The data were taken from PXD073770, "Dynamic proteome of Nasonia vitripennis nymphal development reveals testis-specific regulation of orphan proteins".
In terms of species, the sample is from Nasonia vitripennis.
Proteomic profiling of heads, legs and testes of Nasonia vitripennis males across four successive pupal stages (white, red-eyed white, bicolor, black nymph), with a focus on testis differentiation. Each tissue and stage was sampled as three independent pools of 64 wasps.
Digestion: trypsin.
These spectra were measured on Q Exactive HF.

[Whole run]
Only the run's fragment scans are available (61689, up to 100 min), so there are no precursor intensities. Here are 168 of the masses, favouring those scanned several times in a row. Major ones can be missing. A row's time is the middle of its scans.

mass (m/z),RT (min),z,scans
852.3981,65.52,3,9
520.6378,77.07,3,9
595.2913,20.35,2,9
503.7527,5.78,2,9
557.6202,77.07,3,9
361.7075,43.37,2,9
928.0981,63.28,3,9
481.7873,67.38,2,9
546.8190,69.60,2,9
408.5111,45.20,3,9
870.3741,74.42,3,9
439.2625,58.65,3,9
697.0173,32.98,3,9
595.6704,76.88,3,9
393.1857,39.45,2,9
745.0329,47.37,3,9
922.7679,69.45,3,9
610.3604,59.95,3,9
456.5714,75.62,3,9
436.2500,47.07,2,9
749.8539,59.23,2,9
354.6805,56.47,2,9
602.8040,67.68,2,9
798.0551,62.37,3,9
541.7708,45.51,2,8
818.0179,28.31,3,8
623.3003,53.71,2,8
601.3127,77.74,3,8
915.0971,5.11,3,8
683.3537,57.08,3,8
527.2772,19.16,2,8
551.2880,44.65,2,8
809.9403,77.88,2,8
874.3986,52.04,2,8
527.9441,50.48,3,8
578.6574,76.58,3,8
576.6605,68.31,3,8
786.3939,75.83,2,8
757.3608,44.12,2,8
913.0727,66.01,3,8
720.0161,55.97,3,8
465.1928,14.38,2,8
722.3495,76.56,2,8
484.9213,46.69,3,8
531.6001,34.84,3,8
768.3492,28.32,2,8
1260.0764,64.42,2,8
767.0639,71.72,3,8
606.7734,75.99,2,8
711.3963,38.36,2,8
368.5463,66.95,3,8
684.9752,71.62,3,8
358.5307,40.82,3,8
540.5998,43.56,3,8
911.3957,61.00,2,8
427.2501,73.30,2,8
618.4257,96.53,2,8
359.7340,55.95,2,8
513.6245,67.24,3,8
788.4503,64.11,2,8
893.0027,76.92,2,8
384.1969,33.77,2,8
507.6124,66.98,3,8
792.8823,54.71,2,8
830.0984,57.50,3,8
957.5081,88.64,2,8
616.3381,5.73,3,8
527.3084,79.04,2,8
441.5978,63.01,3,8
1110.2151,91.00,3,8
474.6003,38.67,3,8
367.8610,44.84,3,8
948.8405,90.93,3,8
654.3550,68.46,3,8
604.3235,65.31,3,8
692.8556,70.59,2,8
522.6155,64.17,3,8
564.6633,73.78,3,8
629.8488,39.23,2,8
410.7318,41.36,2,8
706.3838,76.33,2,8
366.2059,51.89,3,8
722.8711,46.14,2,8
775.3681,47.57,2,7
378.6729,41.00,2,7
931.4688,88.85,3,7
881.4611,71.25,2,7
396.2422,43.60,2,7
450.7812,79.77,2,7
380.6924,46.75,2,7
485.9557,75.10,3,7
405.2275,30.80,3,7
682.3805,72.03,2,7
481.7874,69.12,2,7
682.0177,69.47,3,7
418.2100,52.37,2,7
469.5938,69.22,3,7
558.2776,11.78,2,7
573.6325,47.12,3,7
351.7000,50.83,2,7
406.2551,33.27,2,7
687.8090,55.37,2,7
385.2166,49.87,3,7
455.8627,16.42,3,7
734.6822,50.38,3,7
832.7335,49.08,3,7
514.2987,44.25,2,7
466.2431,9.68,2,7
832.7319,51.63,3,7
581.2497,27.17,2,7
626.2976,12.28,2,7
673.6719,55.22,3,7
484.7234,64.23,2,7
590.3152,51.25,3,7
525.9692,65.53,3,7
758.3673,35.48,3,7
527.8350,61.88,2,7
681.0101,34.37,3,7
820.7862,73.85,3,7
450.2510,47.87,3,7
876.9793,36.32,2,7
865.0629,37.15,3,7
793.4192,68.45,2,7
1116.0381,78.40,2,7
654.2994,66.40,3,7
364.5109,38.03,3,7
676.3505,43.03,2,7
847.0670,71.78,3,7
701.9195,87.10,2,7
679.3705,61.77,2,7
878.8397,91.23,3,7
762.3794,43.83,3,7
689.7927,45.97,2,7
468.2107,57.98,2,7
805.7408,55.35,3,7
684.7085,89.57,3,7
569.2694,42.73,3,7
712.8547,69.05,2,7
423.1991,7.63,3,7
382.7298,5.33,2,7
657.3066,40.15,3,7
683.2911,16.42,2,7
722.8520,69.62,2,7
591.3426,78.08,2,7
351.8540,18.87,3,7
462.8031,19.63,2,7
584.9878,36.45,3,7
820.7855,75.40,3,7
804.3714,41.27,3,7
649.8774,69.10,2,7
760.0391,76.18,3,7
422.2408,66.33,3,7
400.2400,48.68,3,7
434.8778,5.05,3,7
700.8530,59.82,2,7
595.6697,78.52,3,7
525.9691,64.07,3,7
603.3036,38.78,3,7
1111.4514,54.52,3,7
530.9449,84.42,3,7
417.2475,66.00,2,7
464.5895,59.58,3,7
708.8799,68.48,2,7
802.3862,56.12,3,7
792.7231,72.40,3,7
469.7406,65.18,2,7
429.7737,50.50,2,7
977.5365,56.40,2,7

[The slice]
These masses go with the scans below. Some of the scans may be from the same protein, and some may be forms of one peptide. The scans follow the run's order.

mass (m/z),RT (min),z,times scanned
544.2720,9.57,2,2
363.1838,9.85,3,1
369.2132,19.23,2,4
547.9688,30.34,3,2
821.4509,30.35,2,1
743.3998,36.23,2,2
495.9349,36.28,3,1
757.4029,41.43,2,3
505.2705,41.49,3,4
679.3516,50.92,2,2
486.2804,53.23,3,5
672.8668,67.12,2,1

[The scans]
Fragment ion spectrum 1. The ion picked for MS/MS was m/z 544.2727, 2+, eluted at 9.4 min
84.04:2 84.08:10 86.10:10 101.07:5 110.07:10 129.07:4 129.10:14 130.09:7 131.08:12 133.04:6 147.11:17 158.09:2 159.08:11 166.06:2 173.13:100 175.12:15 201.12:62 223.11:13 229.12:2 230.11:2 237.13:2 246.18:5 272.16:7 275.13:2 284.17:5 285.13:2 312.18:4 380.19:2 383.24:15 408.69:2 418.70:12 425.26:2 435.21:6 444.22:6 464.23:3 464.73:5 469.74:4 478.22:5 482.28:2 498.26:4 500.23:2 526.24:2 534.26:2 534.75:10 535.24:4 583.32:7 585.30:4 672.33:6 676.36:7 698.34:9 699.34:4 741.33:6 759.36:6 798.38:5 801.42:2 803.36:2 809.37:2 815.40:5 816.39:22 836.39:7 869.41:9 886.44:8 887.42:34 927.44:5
Fragment ions: 147.11 y1 +K; 246.18 y2 +V; 383.24 y3 +H; 498.26 y4 +N[Deamidated]; 585.30 y5 +S; 672.33 y6 +S; 759.36 y7 +S; 380.19 y7^2; 816.39 y8 +G; 887.42 y9 +A; 444.22 y9^2; 201.12 b2 +SL; 272.16 b3 +A; 129.10 y1-18; 130.09 y1-17; 798.38 y8-18; 869.41 y9-18; 435.21 y9-18^2; 173.13 a2; 101.07 internal AG-28; 129.07 internal AG; 237.13 internal HV; 84.08 imm K-17; 86.10 imm L/I; 110.07 imm H
Best candidate: SLAGSSSN[Deamidated]HVK, high
From: Fructose-bisphosphate aldolase (100118253, A0A7M7Q3V4)

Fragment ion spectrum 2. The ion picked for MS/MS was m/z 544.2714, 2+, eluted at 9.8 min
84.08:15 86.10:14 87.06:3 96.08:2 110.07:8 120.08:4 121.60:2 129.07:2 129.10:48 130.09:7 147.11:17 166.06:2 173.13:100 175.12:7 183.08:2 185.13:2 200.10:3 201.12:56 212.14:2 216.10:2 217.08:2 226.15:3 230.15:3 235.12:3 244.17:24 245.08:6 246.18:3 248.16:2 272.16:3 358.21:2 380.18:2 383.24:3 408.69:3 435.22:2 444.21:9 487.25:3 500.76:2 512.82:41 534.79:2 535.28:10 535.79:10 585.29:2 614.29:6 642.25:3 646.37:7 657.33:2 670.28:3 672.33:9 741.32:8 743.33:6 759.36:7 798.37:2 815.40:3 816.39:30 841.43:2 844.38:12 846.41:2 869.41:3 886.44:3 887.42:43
The same precursor as scan 1 and at about the same time. Recurring here: that scan's y3, y5, y6, y7, y7^2, y8, y9 and y9^2.
Fragment ions: 147.11 y1 +K; 246.18 y2 +V; 383.24 y3 +H; 585.29 y5 +SN[Deamidated]; 672.33 y6 +S; 759.36 y7 +S; 380.18 y7^2; 816.39 y8 +G; 408.69 y8^2; 887.42 y9 +A; 444.21 y9^2; 500.76 y10^2 +L; 201.12 b2 +SL; 272.16 b3 +A; 129.10 y1-18; 130.09 y1-17; 798.37 y8-18; 869.41 y9-18; 435.22 y9-18^2; 173.13 a2; 244.17 a3; 129.07 internal AG; 185.13 internal LA; 216.10 internal AGS; 84.08 imm K-17; 86.10 imm L/I; 110.07 imm H
Best candidate: SLAGSSSN[Deamidated]HVK, fairly high
From: Fructose-bisphosphate aldolase (100118253, A0A7M7Q3V4)

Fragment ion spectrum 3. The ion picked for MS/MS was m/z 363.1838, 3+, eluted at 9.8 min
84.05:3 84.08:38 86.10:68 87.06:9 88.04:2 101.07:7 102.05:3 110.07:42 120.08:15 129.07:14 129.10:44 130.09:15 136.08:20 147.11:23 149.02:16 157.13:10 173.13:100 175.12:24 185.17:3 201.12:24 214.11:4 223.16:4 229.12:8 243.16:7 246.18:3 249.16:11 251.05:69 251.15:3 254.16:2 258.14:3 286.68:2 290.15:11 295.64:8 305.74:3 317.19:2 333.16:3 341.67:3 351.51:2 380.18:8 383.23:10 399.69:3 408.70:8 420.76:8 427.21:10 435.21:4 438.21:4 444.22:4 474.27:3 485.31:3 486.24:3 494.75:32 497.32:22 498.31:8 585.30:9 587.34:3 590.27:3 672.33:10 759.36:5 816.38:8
Same neutral mass as scan 1, in a different charge state and at about the same time. Recurring here: that scan's y2, y3, y5, y6, y7, y7^2, y8 and y9^2.
Fragment ions: 147.11 y1 +K; 246.18 y2 +V; 383.23 y3 +H; 585.30 y5 +SN[Deamidated]; 672.33 y6 +S; 759.36 y7 +S; 380.18 y7^2; 816.38 y8 +G; 408.70 y8^2; 444.22 y9^2 +A; 201.12 b2 +SL; 590.27 b7; 129.10 y1-18; 130.09 y1-17; 399.69 y8-18^2; 435.21 y9-18^2; 173.13 a2; 101.07 internal AG-28; 129.07 internal AG; 84.08 imm K-17; 86.10 imm L/I; 110.07 imm H
Best candidate: SLAGSSSN[Deamidated]HVK, high
From: Fructose-bisphosphate aldolase (100118253, A0A7M7Q3V4)

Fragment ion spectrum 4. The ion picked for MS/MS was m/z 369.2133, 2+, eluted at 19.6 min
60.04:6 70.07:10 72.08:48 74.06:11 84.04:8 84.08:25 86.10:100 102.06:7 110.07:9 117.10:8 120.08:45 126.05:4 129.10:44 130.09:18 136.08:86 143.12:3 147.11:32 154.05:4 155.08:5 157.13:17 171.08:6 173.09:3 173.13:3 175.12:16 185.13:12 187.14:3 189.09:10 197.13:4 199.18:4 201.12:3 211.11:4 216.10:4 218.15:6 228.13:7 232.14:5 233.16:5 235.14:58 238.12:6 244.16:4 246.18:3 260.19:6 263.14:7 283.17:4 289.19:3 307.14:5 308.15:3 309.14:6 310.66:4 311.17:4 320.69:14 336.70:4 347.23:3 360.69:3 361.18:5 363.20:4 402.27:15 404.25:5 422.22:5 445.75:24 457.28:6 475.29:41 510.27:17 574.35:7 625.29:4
Fragment ions: 147.11 y1 +K; 260.19 y2 +I; 347.23 y3 +S; 404.25 y4 +G; 475.29 y5 +A; 574.35 y6 +V; 263.14 b2 +YV; 129.10 y1-18; 130.09 y1-17; 457.28 y5-18; 235.14 a2; 360.69 parent-17^2; 173.13 internal SI-28; 201.12 internal SI; 216.10 internal AGS; 228.13 internal VAG; 60.04 imm S; 72.08 imm V; 84.08 imm K-17; 86.10 imm L/I; 136.08 imm Y
Best candidate: YVAGSIK, high
From: Fructose-bisphosphate aldolase (100118253, A0A7M7Q3V4)

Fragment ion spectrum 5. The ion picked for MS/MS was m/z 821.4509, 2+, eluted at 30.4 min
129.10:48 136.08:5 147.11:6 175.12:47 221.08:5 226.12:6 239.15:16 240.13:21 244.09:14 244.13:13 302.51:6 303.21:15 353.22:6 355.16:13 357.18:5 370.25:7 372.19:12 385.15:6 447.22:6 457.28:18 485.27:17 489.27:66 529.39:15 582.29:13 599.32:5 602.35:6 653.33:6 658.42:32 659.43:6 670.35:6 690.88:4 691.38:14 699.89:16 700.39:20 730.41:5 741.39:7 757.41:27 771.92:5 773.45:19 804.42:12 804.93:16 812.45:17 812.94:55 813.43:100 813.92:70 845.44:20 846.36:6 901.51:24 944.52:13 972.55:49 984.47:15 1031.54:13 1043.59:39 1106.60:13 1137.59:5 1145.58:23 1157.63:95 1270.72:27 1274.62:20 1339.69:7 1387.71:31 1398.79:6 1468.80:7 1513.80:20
Fragment ions: 175.12 y1 +R; 303.21 y2 +K; 529.39 y4 +LI; 658.42 y5 +E; 773.45 y6 +D; 901.51 y7 +Q; 972.55 y8 +A; 1043.59 y9 +A; 1157.63 y10 +N; 1270.72 y11 +I; 1398.79 y12 +Q; 699.89 y12^2; 1513.80 y13 +D; 757.41 y13^2; 244.13 b2 +KD; 372.19 b3 +Q; 485.27 b4 +I; 599.32 b5 +N; 670.35 b6 +A; 741.39 b7 +A; 984.47 b9 +QD; 1339.69 b12 +ELI; 690.88 y12-18^2; 691.38 y12-17^2; 226.12 b2-18; 355.16 b3-17; 582.29 b5-17; 653.33 b6-17; 457.28 a4; 812.45 parent-18^2; 812.94 parent-17^2; 244.09 internal DQ; 357.18 internal DQI; 700.39 y12^2+i
Best candidate: KDQINAAQDELIKR, high
From: Fructose-bisphosphate aldolase (100118253, A0A7M7Q3V4)

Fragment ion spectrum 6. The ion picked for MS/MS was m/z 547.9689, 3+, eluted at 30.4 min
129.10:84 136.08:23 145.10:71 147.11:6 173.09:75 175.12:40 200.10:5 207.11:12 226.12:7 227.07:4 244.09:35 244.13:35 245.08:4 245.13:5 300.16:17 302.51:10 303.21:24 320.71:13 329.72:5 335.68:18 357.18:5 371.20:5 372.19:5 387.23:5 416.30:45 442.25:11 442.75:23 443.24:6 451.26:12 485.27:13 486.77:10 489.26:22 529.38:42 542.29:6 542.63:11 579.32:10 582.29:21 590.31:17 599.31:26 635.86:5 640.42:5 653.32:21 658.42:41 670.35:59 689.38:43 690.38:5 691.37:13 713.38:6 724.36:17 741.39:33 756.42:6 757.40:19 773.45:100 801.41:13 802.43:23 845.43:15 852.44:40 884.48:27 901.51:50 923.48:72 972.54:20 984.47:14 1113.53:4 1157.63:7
Same neutral mass as scan 5, at another charge and at about the same time. Recurring here: scan 5's y2, y4, y5, y6, y7, y8, y10 and y13^2.
Fragment ions: 175.12 y1 +R; 303.21 y2 +K; 416.30 y3 +I; 529.38 y4 +L; 658.42 y5 +E; 329.72 y5^2; 773.45 y6 +D; 387.23 y6^2; 901.51 y7 +Q; 451.26 y7^2; 972.54 y8 +A; 486.77 y8^2; 1157.63 y10 +NA; 579.32 y10^2; 635.86 y11^2 +I; 757.40 y13^2 +DQ; 244.13 b2 +KD; 372.19 b3 +Q; 485.27 b4 +I; 599.31 b5 +N; 300.16 b5^2; 670.35 b6 +A; 335.68 b6^2; 741.39 b7 +A; 371.20 b7^2; 984.47 b9 +QD; 1113.53 b10 +E; 640.42 y5-18; 320.71 y5-18^2; 756.42 y6-17; 884.48 y7-17; 442.25 y7-18^2; 442.75 y7-17^2; 691.37 y12-17^2; 226.12 b2-18; 582.29 b5-17; 653.32 b6-17; 724.36 b7-17; 542.29 parent-17^3; 200.10 internal AQ; 227.07 internal DE-18; 244.09 internal DQ; 245.08 internal DE; 357.18 internal DQI
Best candidate: KDQINAAQDELIKR, high
From: Fructose-bisphosphate aldolase (100118253, A0A7M7Q3V4)

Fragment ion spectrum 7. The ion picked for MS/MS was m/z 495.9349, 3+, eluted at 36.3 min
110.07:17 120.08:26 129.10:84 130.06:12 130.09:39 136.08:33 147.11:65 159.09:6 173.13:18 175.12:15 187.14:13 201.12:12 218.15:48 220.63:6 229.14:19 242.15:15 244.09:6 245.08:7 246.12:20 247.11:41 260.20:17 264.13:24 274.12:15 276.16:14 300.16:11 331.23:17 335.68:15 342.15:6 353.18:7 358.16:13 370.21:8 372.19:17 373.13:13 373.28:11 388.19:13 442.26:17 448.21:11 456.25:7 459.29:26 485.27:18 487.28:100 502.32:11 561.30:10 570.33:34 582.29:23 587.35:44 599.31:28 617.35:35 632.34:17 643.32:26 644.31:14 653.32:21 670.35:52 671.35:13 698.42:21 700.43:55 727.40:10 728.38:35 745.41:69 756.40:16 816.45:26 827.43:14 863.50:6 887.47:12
Against scan 6, this peptide measures about 156.10 Da lighter. Recurring here: scan 6's b3, b4, b5, b5^2, b6 and b6^2. Shifted by that mass: scan 6's y2 to 147.11 (y1 here), y3 to 260.20 (y2 here), y4 to 373.28 (y3 here), y5 to 502.32 (y4 here), y6 to 617.35 (y5 here).
Fragment ions: 147.11 y1 +K; 260.20 y2 +I; 373.28 y3 +L; 187.14 y3^2; 502.32 y4 +E; 617.35 y5 +D; 745.41 y6 +Q; 816.45 y7 +A; 887.47 y8 +A; 372.19 b3 +KDQ; 485.27 b4 +I; 599.31 b5 +N; 300.16 b5^2; 670.35 b6 +A; 335.68 b6^2; 129.10 y1-18; 130.09 y1-17; 727.40 y6-18; 728.38 y6-17; 582.29 b5-17; 653.32 b6-17; 358.16 internal DEL; 370.21 internal INAA; 373.13 internal QDE
Best candidate: KDQINAAQDELIK, high
From: Fructose-bisphosphate aldolase (100118253, A0A7M7Q3V4)

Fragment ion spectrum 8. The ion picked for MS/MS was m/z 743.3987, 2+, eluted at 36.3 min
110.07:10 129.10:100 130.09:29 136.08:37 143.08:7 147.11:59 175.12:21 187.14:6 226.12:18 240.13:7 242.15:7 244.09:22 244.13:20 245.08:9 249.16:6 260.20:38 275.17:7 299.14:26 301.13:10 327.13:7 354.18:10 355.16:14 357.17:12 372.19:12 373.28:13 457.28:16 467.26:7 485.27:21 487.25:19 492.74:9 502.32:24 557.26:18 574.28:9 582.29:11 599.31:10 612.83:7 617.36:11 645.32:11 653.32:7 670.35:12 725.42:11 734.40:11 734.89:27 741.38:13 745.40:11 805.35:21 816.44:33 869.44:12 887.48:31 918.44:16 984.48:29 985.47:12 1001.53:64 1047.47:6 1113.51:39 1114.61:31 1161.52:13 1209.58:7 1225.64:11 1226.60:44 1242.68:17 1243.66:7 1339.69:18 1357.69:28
Same neutral mass as scan 7, in a different charge state and at about the same time. Shared peaks include scan 7's y1, y2, y3, y4, y5, y6, y7 and y8.
Fragment ions: 147.11 y1 +K; 260.20 y2 +I; 373.28 y3 +L; 502.32 y4 +E; 617.36 y5 +D; 745.40 y6 +Q; 816.44 y7 +A; 887.48 y8 +A; 1001.53 y9 +N; 1114.61 y10 +I; 1242.68 y11 +Q; 1357.69 y12 +D; 244.13 b2 +KD; 372.19 b3 +Q; 485.27 b4 +I; 599.31 b5 +N; 670.35 b6 +A; 741.38 b7 +A; 869.44 b8 +Q; 984.48 b9 +D; 492.74 b9^2; 1113.51 b10 +E; 557.26 b10^2; 1226.60 b11 +L; 1339.69 b12 +I; 129.10 y1-18; 130.09 y1-17; 1225.64 y11-17; 612.83 y11-18^2; 226.12 b2-18; 354.18 b3-18; 355.16 b3-17; 467.26 b4-18; 582.29 b5-17; 653.32 b6-17; 1209.58 b11-17; 457.28 a4; 734.40 parent-18^2; 734.89 parent-17^2; 143.08 internal AA; 242.15 internal QI; 244.09 internal DQ; 245.08 internal DE; 357.17 internal DQI
Best candidate: KDQINAAQDELIK, high
From: Fructose-bisphosphate aldolase (100118253, A0A7M7Q3V4)
Probable co-eluting peptide: YYNELC[Carbamidomethyl]ASPDQK, charge 2, m/z 744.33; its peaks: 275.17 y2; 327.13 b2; 487.25 y4; 574.28 y5; 645.32 y6; 805.35 y7; 918.44 y8; 1161.52 y10

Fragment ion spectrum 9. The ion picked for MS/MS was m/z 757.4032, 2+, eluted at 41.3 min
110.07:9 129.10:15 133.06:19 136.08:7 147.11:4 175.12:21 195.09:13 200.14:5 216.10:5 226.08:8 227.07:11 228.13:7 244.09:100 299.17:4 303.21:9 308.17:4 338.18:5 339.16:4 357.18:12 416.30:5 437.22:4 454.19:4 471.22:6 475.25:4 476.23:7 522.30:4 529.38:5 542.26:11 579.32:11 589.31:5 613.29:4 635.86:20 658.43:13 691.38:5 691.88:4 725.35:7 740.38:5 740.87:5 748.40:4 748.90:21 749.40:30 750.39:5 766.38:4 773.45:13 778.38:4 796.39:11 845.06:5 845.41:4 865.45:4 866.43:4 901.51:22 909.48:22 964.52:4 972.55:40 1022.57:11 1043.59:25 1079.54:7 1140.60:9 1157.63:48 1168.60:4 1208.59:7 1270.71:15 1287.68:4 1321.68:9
Relative to scan 6, the neutral mass is about 128.09 Da lighter. Recurring here: that scan's y4, y5, y6, y7, y8, y10, y10^2 and y11^2. Shifted by that mass: scan 6's b3 to 244.09 (b2 here), b4 to 357.18 (b3 here), b5 to 471.22 (b4 here), b6 to 542.26 (b5 here), b7 to 613.29 (b6 here).
Fragment ions: 175.12 y1 +R; 303.21 y2 +K; 416.30 y3 +I; 529.38 y4 +L; 658.43 y5 +E; 773.45 y6 +D; 901.51 y7 +Q; 972.55 y8 +A; 1043.59 y9 +A; 522.30 y9^2; 1157.63 y10 +N; 579.32 y10^2; 1270.71 y11 +I; 635.86 y11^2; 244.09 b2 +DQ; 357.18 b3 +I; 471.22 b4 +N; 542.26 b5 +A; 613.29 b6 +A; 1140.60 y10-17; 226.08 b2-18; 227.07 b2-17; 339.16 b3-18; 454.19 b4-17; 1321.68 b12-18; 216.10 a2; 748.40 parent-18^2; 200.14 internal IN-28; 228.13 internal IN; 299.17 internal INA
Best candidate: DQINAAQDELIKR, high
From: Fructose-bisphosphate aldolase (100118253, A0A7M7Q3V4)

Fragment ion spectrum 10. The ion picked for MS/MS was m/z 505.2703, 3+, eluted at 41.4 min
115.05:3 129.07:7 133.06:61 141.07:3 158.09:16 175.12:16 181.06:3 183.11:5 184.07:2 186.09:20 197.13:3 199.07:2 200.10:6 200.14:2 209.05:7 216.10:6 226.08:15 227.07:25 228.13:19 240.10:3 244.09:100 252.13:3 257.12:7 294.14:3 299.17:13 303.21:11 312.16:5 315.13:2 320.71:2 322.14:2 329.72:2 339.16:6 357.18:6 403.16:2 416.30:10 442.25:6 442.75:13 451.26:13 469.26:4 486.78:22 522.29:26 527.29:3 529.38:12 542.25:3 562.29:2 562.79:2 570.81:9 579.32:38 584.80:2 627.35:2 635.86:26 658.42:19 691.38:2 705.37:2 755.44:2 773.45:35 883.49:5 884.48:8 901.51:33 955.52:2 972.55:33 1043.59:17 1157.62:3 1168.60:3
The same neutral mass as scan 9, in a different charge state and at about the same time. The peaks in common include that scan's y6, y7, y8, y9, y9^2, y10, y10^2 and y11^2.
Fragment ions: 175.12 y1 +R; 303.21 y2 +K; 416.30 y3 +I; 529.38 y4 +L; 658.42 y5 +E; 329.72 y5^2; 773.45 y6 +D; 901.51 y7 +Q; 451.26 y7^2; 972.55 y8 +A; 486.78 y8^2; 1043.59 y9 +A; 522.29 y9^2; 1157.62 y10 +N; 579.32 y10^2; 635.86 y11^2 +I; 244.09 b2 +DQ; 357.18 b3 +I; 542.25 b5 +NA; 158.09 y1-17; 200.14 y3-17^2; 320.71 y5-18^2; 755.44 y6-18; 883.49 y7-18; 884.48 y7-17; 442.25 y7-18^2; 442.75 y7-17^2; 955.52 y8-17; 570.81 y10-17^2; 627.35 y11-17^2; 691.38 y12-17^2; 226.08 b2-18; 227.07 b2-17; 339.16 b3-18; 216.10 a2; 186.09 internal NA; 200.10 internal AQ; 228.13 internal IN; 257.12 internal NAA; 299.17 internal INA; 315.13 internal AQD
Best candidate: DQINAAQDELIKR, high
From: Fructose-bisphosphate aldolase (100118253, A0A7M7Q3V4)

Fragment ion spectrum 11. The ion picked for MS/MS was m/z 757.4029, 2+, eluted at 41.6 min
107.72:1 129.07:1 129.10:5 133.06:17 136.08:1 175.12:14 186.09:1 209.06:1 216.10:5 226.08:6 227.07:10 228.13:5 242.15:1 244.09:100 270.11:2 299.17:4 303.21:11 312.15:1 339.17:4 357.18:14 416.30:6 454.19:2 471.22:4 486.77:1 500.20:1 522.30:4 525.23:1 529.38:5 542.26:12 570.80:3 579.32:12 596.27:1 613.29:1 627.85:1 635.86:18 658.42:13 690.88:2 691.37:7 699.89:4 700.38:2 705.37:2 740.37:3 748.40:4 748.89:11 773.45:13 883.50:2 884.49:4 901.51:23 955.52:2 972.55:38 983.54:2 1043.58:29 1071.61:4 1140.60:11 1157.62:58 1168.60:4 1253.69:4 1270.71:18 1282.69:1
Same precursor as scan 9 and at about the same time. Shared peaks include scan 9's y7, y8, y9, y9^2, y10, y10^2, y11 and y11^2.
Fragment ions: 175.12 y1 +R; 303.21 y2 +K; 416.30 y3 +I; 529.38 y4 +L; 658.42 y5 +E; 773.45 y6 +D; 901.51 y7 +Q; 972.55 y8 +A; 486.77 y8^2; 1043.58 y9 +A; 522.30 y9^2; 1157.62 y10 +N; 579.32 y10^2; 1270.71 y11 +I; 635.86 y11^2; 699.89 y12^2 +Q; 244.09 b2 +DQ; 357.18 b3 +I; 471.22 b4 +N; 542.26 b5 +A; 613.29 b6 +A; 883.50 y7-18; 884.49 y7-17; 955.52 y8-17; 1140.60 y10-17; 570.80 y10-17^2; 1253.69 y11-17; 690.88 y12-18^2; 691.37 y12-17^2; 226.08 b2-18; 227.07 b2-17; 339.17 b3-18; 454.19 b4-17; 525.23 b5-17; 596.27 b6-17; 216.10 a2; 748.40 parent-18^2; 748.89 parent-17^2; 186.09 internal NA; 228.13 internal IN; 242.15 internal QI; 299.17 internal INA
Best candidate: DQINAAQDELIKR, high
From: Fructose-bisphosphate aldolase (100118253, A0A7M7Q3V4)

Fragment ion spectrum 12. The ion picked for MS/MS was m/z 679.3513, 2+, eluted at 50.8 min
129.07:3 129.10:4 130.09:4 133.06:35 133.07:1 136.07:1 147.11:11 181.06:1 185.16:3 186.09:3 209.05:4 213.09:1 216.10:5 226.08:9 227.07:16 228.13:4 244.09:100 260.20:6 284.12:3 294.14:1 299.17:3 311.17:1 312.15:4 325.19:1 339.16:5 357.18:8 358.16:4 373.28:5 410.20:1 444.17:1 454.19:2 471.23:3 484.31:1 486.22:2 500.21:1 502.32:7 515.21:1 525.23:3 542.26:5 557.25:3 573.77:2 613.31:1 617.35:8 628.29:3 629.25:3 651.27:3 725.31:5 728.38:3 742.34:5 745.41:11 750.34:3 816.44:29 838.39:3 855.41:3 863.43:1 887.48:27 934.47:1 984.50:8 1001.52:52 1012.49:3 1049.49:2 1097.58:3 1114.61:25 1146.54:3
Relative to scan 8, the neutral mass is about 128.09 Da lighter. Shared peaks include that scan's y3, y4, y5, y6, y7, y8, y9 and y10. Moved by the same mass: scan 8's b3 to 244.09 (b2 here), b4 to 357.18 (b3 here), b6 to 542.26 (b5 here).
Fragment ions: 147.11 y1 +K; 260.20 y2 +I; 373.28 y3 +L; 502.32 y4 +E; 617.35 y5 +D; 745.41 y6 +Q; 816.44 y7 +A; 887.48 y8 +A; 1001.52 y9 +N; 1114.61 y10 +I; 244.09 b2 +DQ; 357.18 b3 +I; 542.26 b5 +NA; 129.10 y1-18; 130.09 y1-17; 484.31 y4-18; 728.38 y6-17; 984.50 y9-17; 1097.58 y10-17; 226.08 b2-18; 227.07 b2-17; 339.16 b3-18; 454.19 b4-17; 525.23 b5-17; 216.10 a2; 186.09 internal NA; 228.13 internal IN; 299.17 internal INA; 358.16 internal DEL; 444.17 internal AQDE; 486.22 internal QDEL
Best candidate: DQINAAQDELIK, high
From: Fructose-bisphosphate aldolase (100118253, A0A7M7Q3V4)

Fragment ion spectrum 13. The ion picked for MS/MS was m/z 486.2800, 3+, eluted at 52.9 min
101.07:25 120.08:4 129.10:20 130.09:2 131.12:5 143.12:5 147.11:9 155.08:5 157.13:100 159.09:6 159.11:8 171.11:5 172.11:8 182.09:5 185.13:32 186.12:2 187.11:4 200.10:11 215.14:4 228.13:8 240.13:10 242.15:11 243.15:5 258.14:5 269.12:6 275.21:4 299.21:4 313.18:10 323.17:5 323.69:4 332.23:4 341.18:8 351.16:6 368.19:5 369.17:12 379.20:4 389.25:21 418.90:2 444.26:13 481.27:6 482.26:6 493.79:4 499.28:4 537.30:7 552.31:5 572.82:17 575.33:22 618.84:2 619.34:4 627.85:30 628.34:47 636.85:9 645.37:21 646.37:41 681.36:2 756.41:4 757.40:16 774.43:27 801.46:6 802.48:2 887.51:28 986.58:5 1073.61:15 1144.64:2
Fragment ions: 147.11 y1 +K; 275.21 y2 +K; 332.23 y3 +G; 389.25 y4 +G; 575.33 y5 +W; 646.37 y6 +A; 323.69 y6^2; 774.43 y7 +Q; 887.51 y8 +L; 444.26 y8^2; 986.58 y9 +V; 493.79 y9^2; 1073.61 y10 +S; 537.30 y10^2; 1144.64 y11 +A; 572.82 y11^2; 636.85 y12^2 +Q; 185.13 b2 +AL; 313.18 b3 +Q; 129.10 y1-18; 130.09 y1-17; 757.40 y7-17; 379.20 y7-17^2; 627.85 y12-18^2; 628.34 y12-17^2; 552.31 b6-18; 157.13 a2; 159.11 internal SV-28; 172.11 internal QA-28; 186.12 internal GK; 187.11 internal SV; 200.10 internal QA; 240.13 internal ASV-18; 242.15 internal LQ; 243.15 internal GGK; 258.14 internal ASV; 101.07 imm Q; 159.09 imm W
Best candidate: ALQASVLQAWGGKK, high
From: Fructose-bisphosphate aldolase (100118253, A0A7M7Q3V4)

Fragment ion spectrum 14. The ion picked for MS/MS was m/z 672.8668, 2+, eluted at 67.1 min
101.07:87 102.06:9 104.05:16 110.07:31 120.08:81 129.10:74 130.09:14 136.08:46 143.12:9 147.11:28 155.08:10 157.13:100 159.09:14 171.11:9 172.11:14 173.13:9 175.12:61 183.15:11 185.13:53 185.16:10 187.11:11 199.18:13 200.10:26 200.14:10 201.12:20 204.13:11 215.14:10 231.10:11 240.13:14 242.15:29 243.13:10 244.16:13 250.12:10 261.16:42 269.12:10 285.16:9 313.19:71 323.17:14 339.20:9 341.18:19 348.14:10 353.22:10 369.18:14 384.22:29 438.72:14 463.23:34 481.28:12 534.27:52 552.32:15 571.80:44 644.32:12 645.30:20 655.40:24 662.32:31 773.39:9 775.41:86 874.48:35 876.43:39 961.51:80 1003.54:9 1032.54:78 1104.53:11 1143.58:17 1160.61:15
Against scan 13, this peptide measures about 112.10 Da lighter. Shared peaks include that scan's b2, b3 and y1. Moved by the same mass: scan 13's y5 to 463.23 (y4 here), y6 to 534.27 (y5 here), y7 to 662.32 (y6 here), y8 to 775.41 (y7 here), y9 to 874.48 (y8 here).
Fragment ions: 147.11 y1 +K; 204.13 y2 +G; 261.16 y3 +G; 463.23 y4 +W[Oxidation]; 534.27 y5 +A; 662.32 y6 +Q; 775.41 y7 +L; 874.48 y8 +V; 961.51 y9 +S; 1032.54 y10 +A; 1160.61 y11 +Q; 185.13 b2 +AL; 313.19 b3 +Q; 384.22 b4 +A; 129.10 y1-18; 130.09 y1-17; 187.11 y2-17; 645.30 y6-17; 1143.58 y11-17; 571.80 y11-18^2; 552.32 b6-18; 157.13 a2; 172.11 internal QA-28; 200.10 internal QA; 242.15 internal LQ; 101.07 imm Q; 159.09 imm W
Best candidate: ALQASVLQAW[Oxidation]GGK, fairly high
From: Fructose-bisphosphate aldolase (100118253, A0A7M7Q3V4)

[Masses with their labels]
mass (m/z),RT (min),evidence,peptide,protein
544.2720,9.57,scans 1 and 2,SLAGSSSN[Deamidated]HVK,Fructose-bisphosphate aldolase (A0A7M7Q3V4)
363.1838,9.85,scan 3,SLAGSSSN[Deamidated]HVK,Fructose-bisphosphate aldolase (A0A7M7Q3V4)
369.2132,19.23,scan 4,YVAGSIK,Fructose-bisphosphate aldolase (A0A7M7Q3V4)
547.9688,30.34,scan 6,KDQINAAQDELIKR,Fructose-bisphosphate aldolase (A0A7M7Q3V4)
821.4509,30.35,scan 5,KDQINAAQDELIKR,Fructose-bisphosphate aldolase (A0A7M7Q3V4)
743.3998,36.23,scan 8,KDQINAAQDELIK,Fructose-bisphosphate aldolase (A0A7M7Q3V4)
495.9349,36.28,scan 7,KDQINAAQDELIK,Fructose-bisphosphate aldolase (A0A7M7Q3V4)
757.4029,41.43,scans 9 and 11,DQINAAQDELIKR,Fructose-bisphosphate aldolase (A0A7M7Q3V4)
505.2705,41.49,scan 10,DQINAAQDELIKR,Fructose-bisphosphate aldolase (A0A7M7Q3V4)
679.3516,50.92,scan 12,DQINAAQDELIK,Fructose-bisphosphate aldolase (A0A7M7Q3V4)
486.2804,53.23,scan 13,ALQASVLQAWGGKK,Fructose-bisphosphate aldolase (A0A7M7Q3V4)
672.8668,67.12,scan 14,ALQASVLQAW[Oxidation]GGK,Fructose-bisphosphate aldolase (A0A7M7Q3V4)

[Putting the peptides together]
- Scans 1, 2, 3, 4, 5, 6, 7, 8, 9, 10, 11, 12, 13 and 14: 8 peptides of Fructose-bisphosphate aldolase (100118253, A0A7M7Q3V4). These scans cover residues 307-333 and 345-362 of its 366 residues.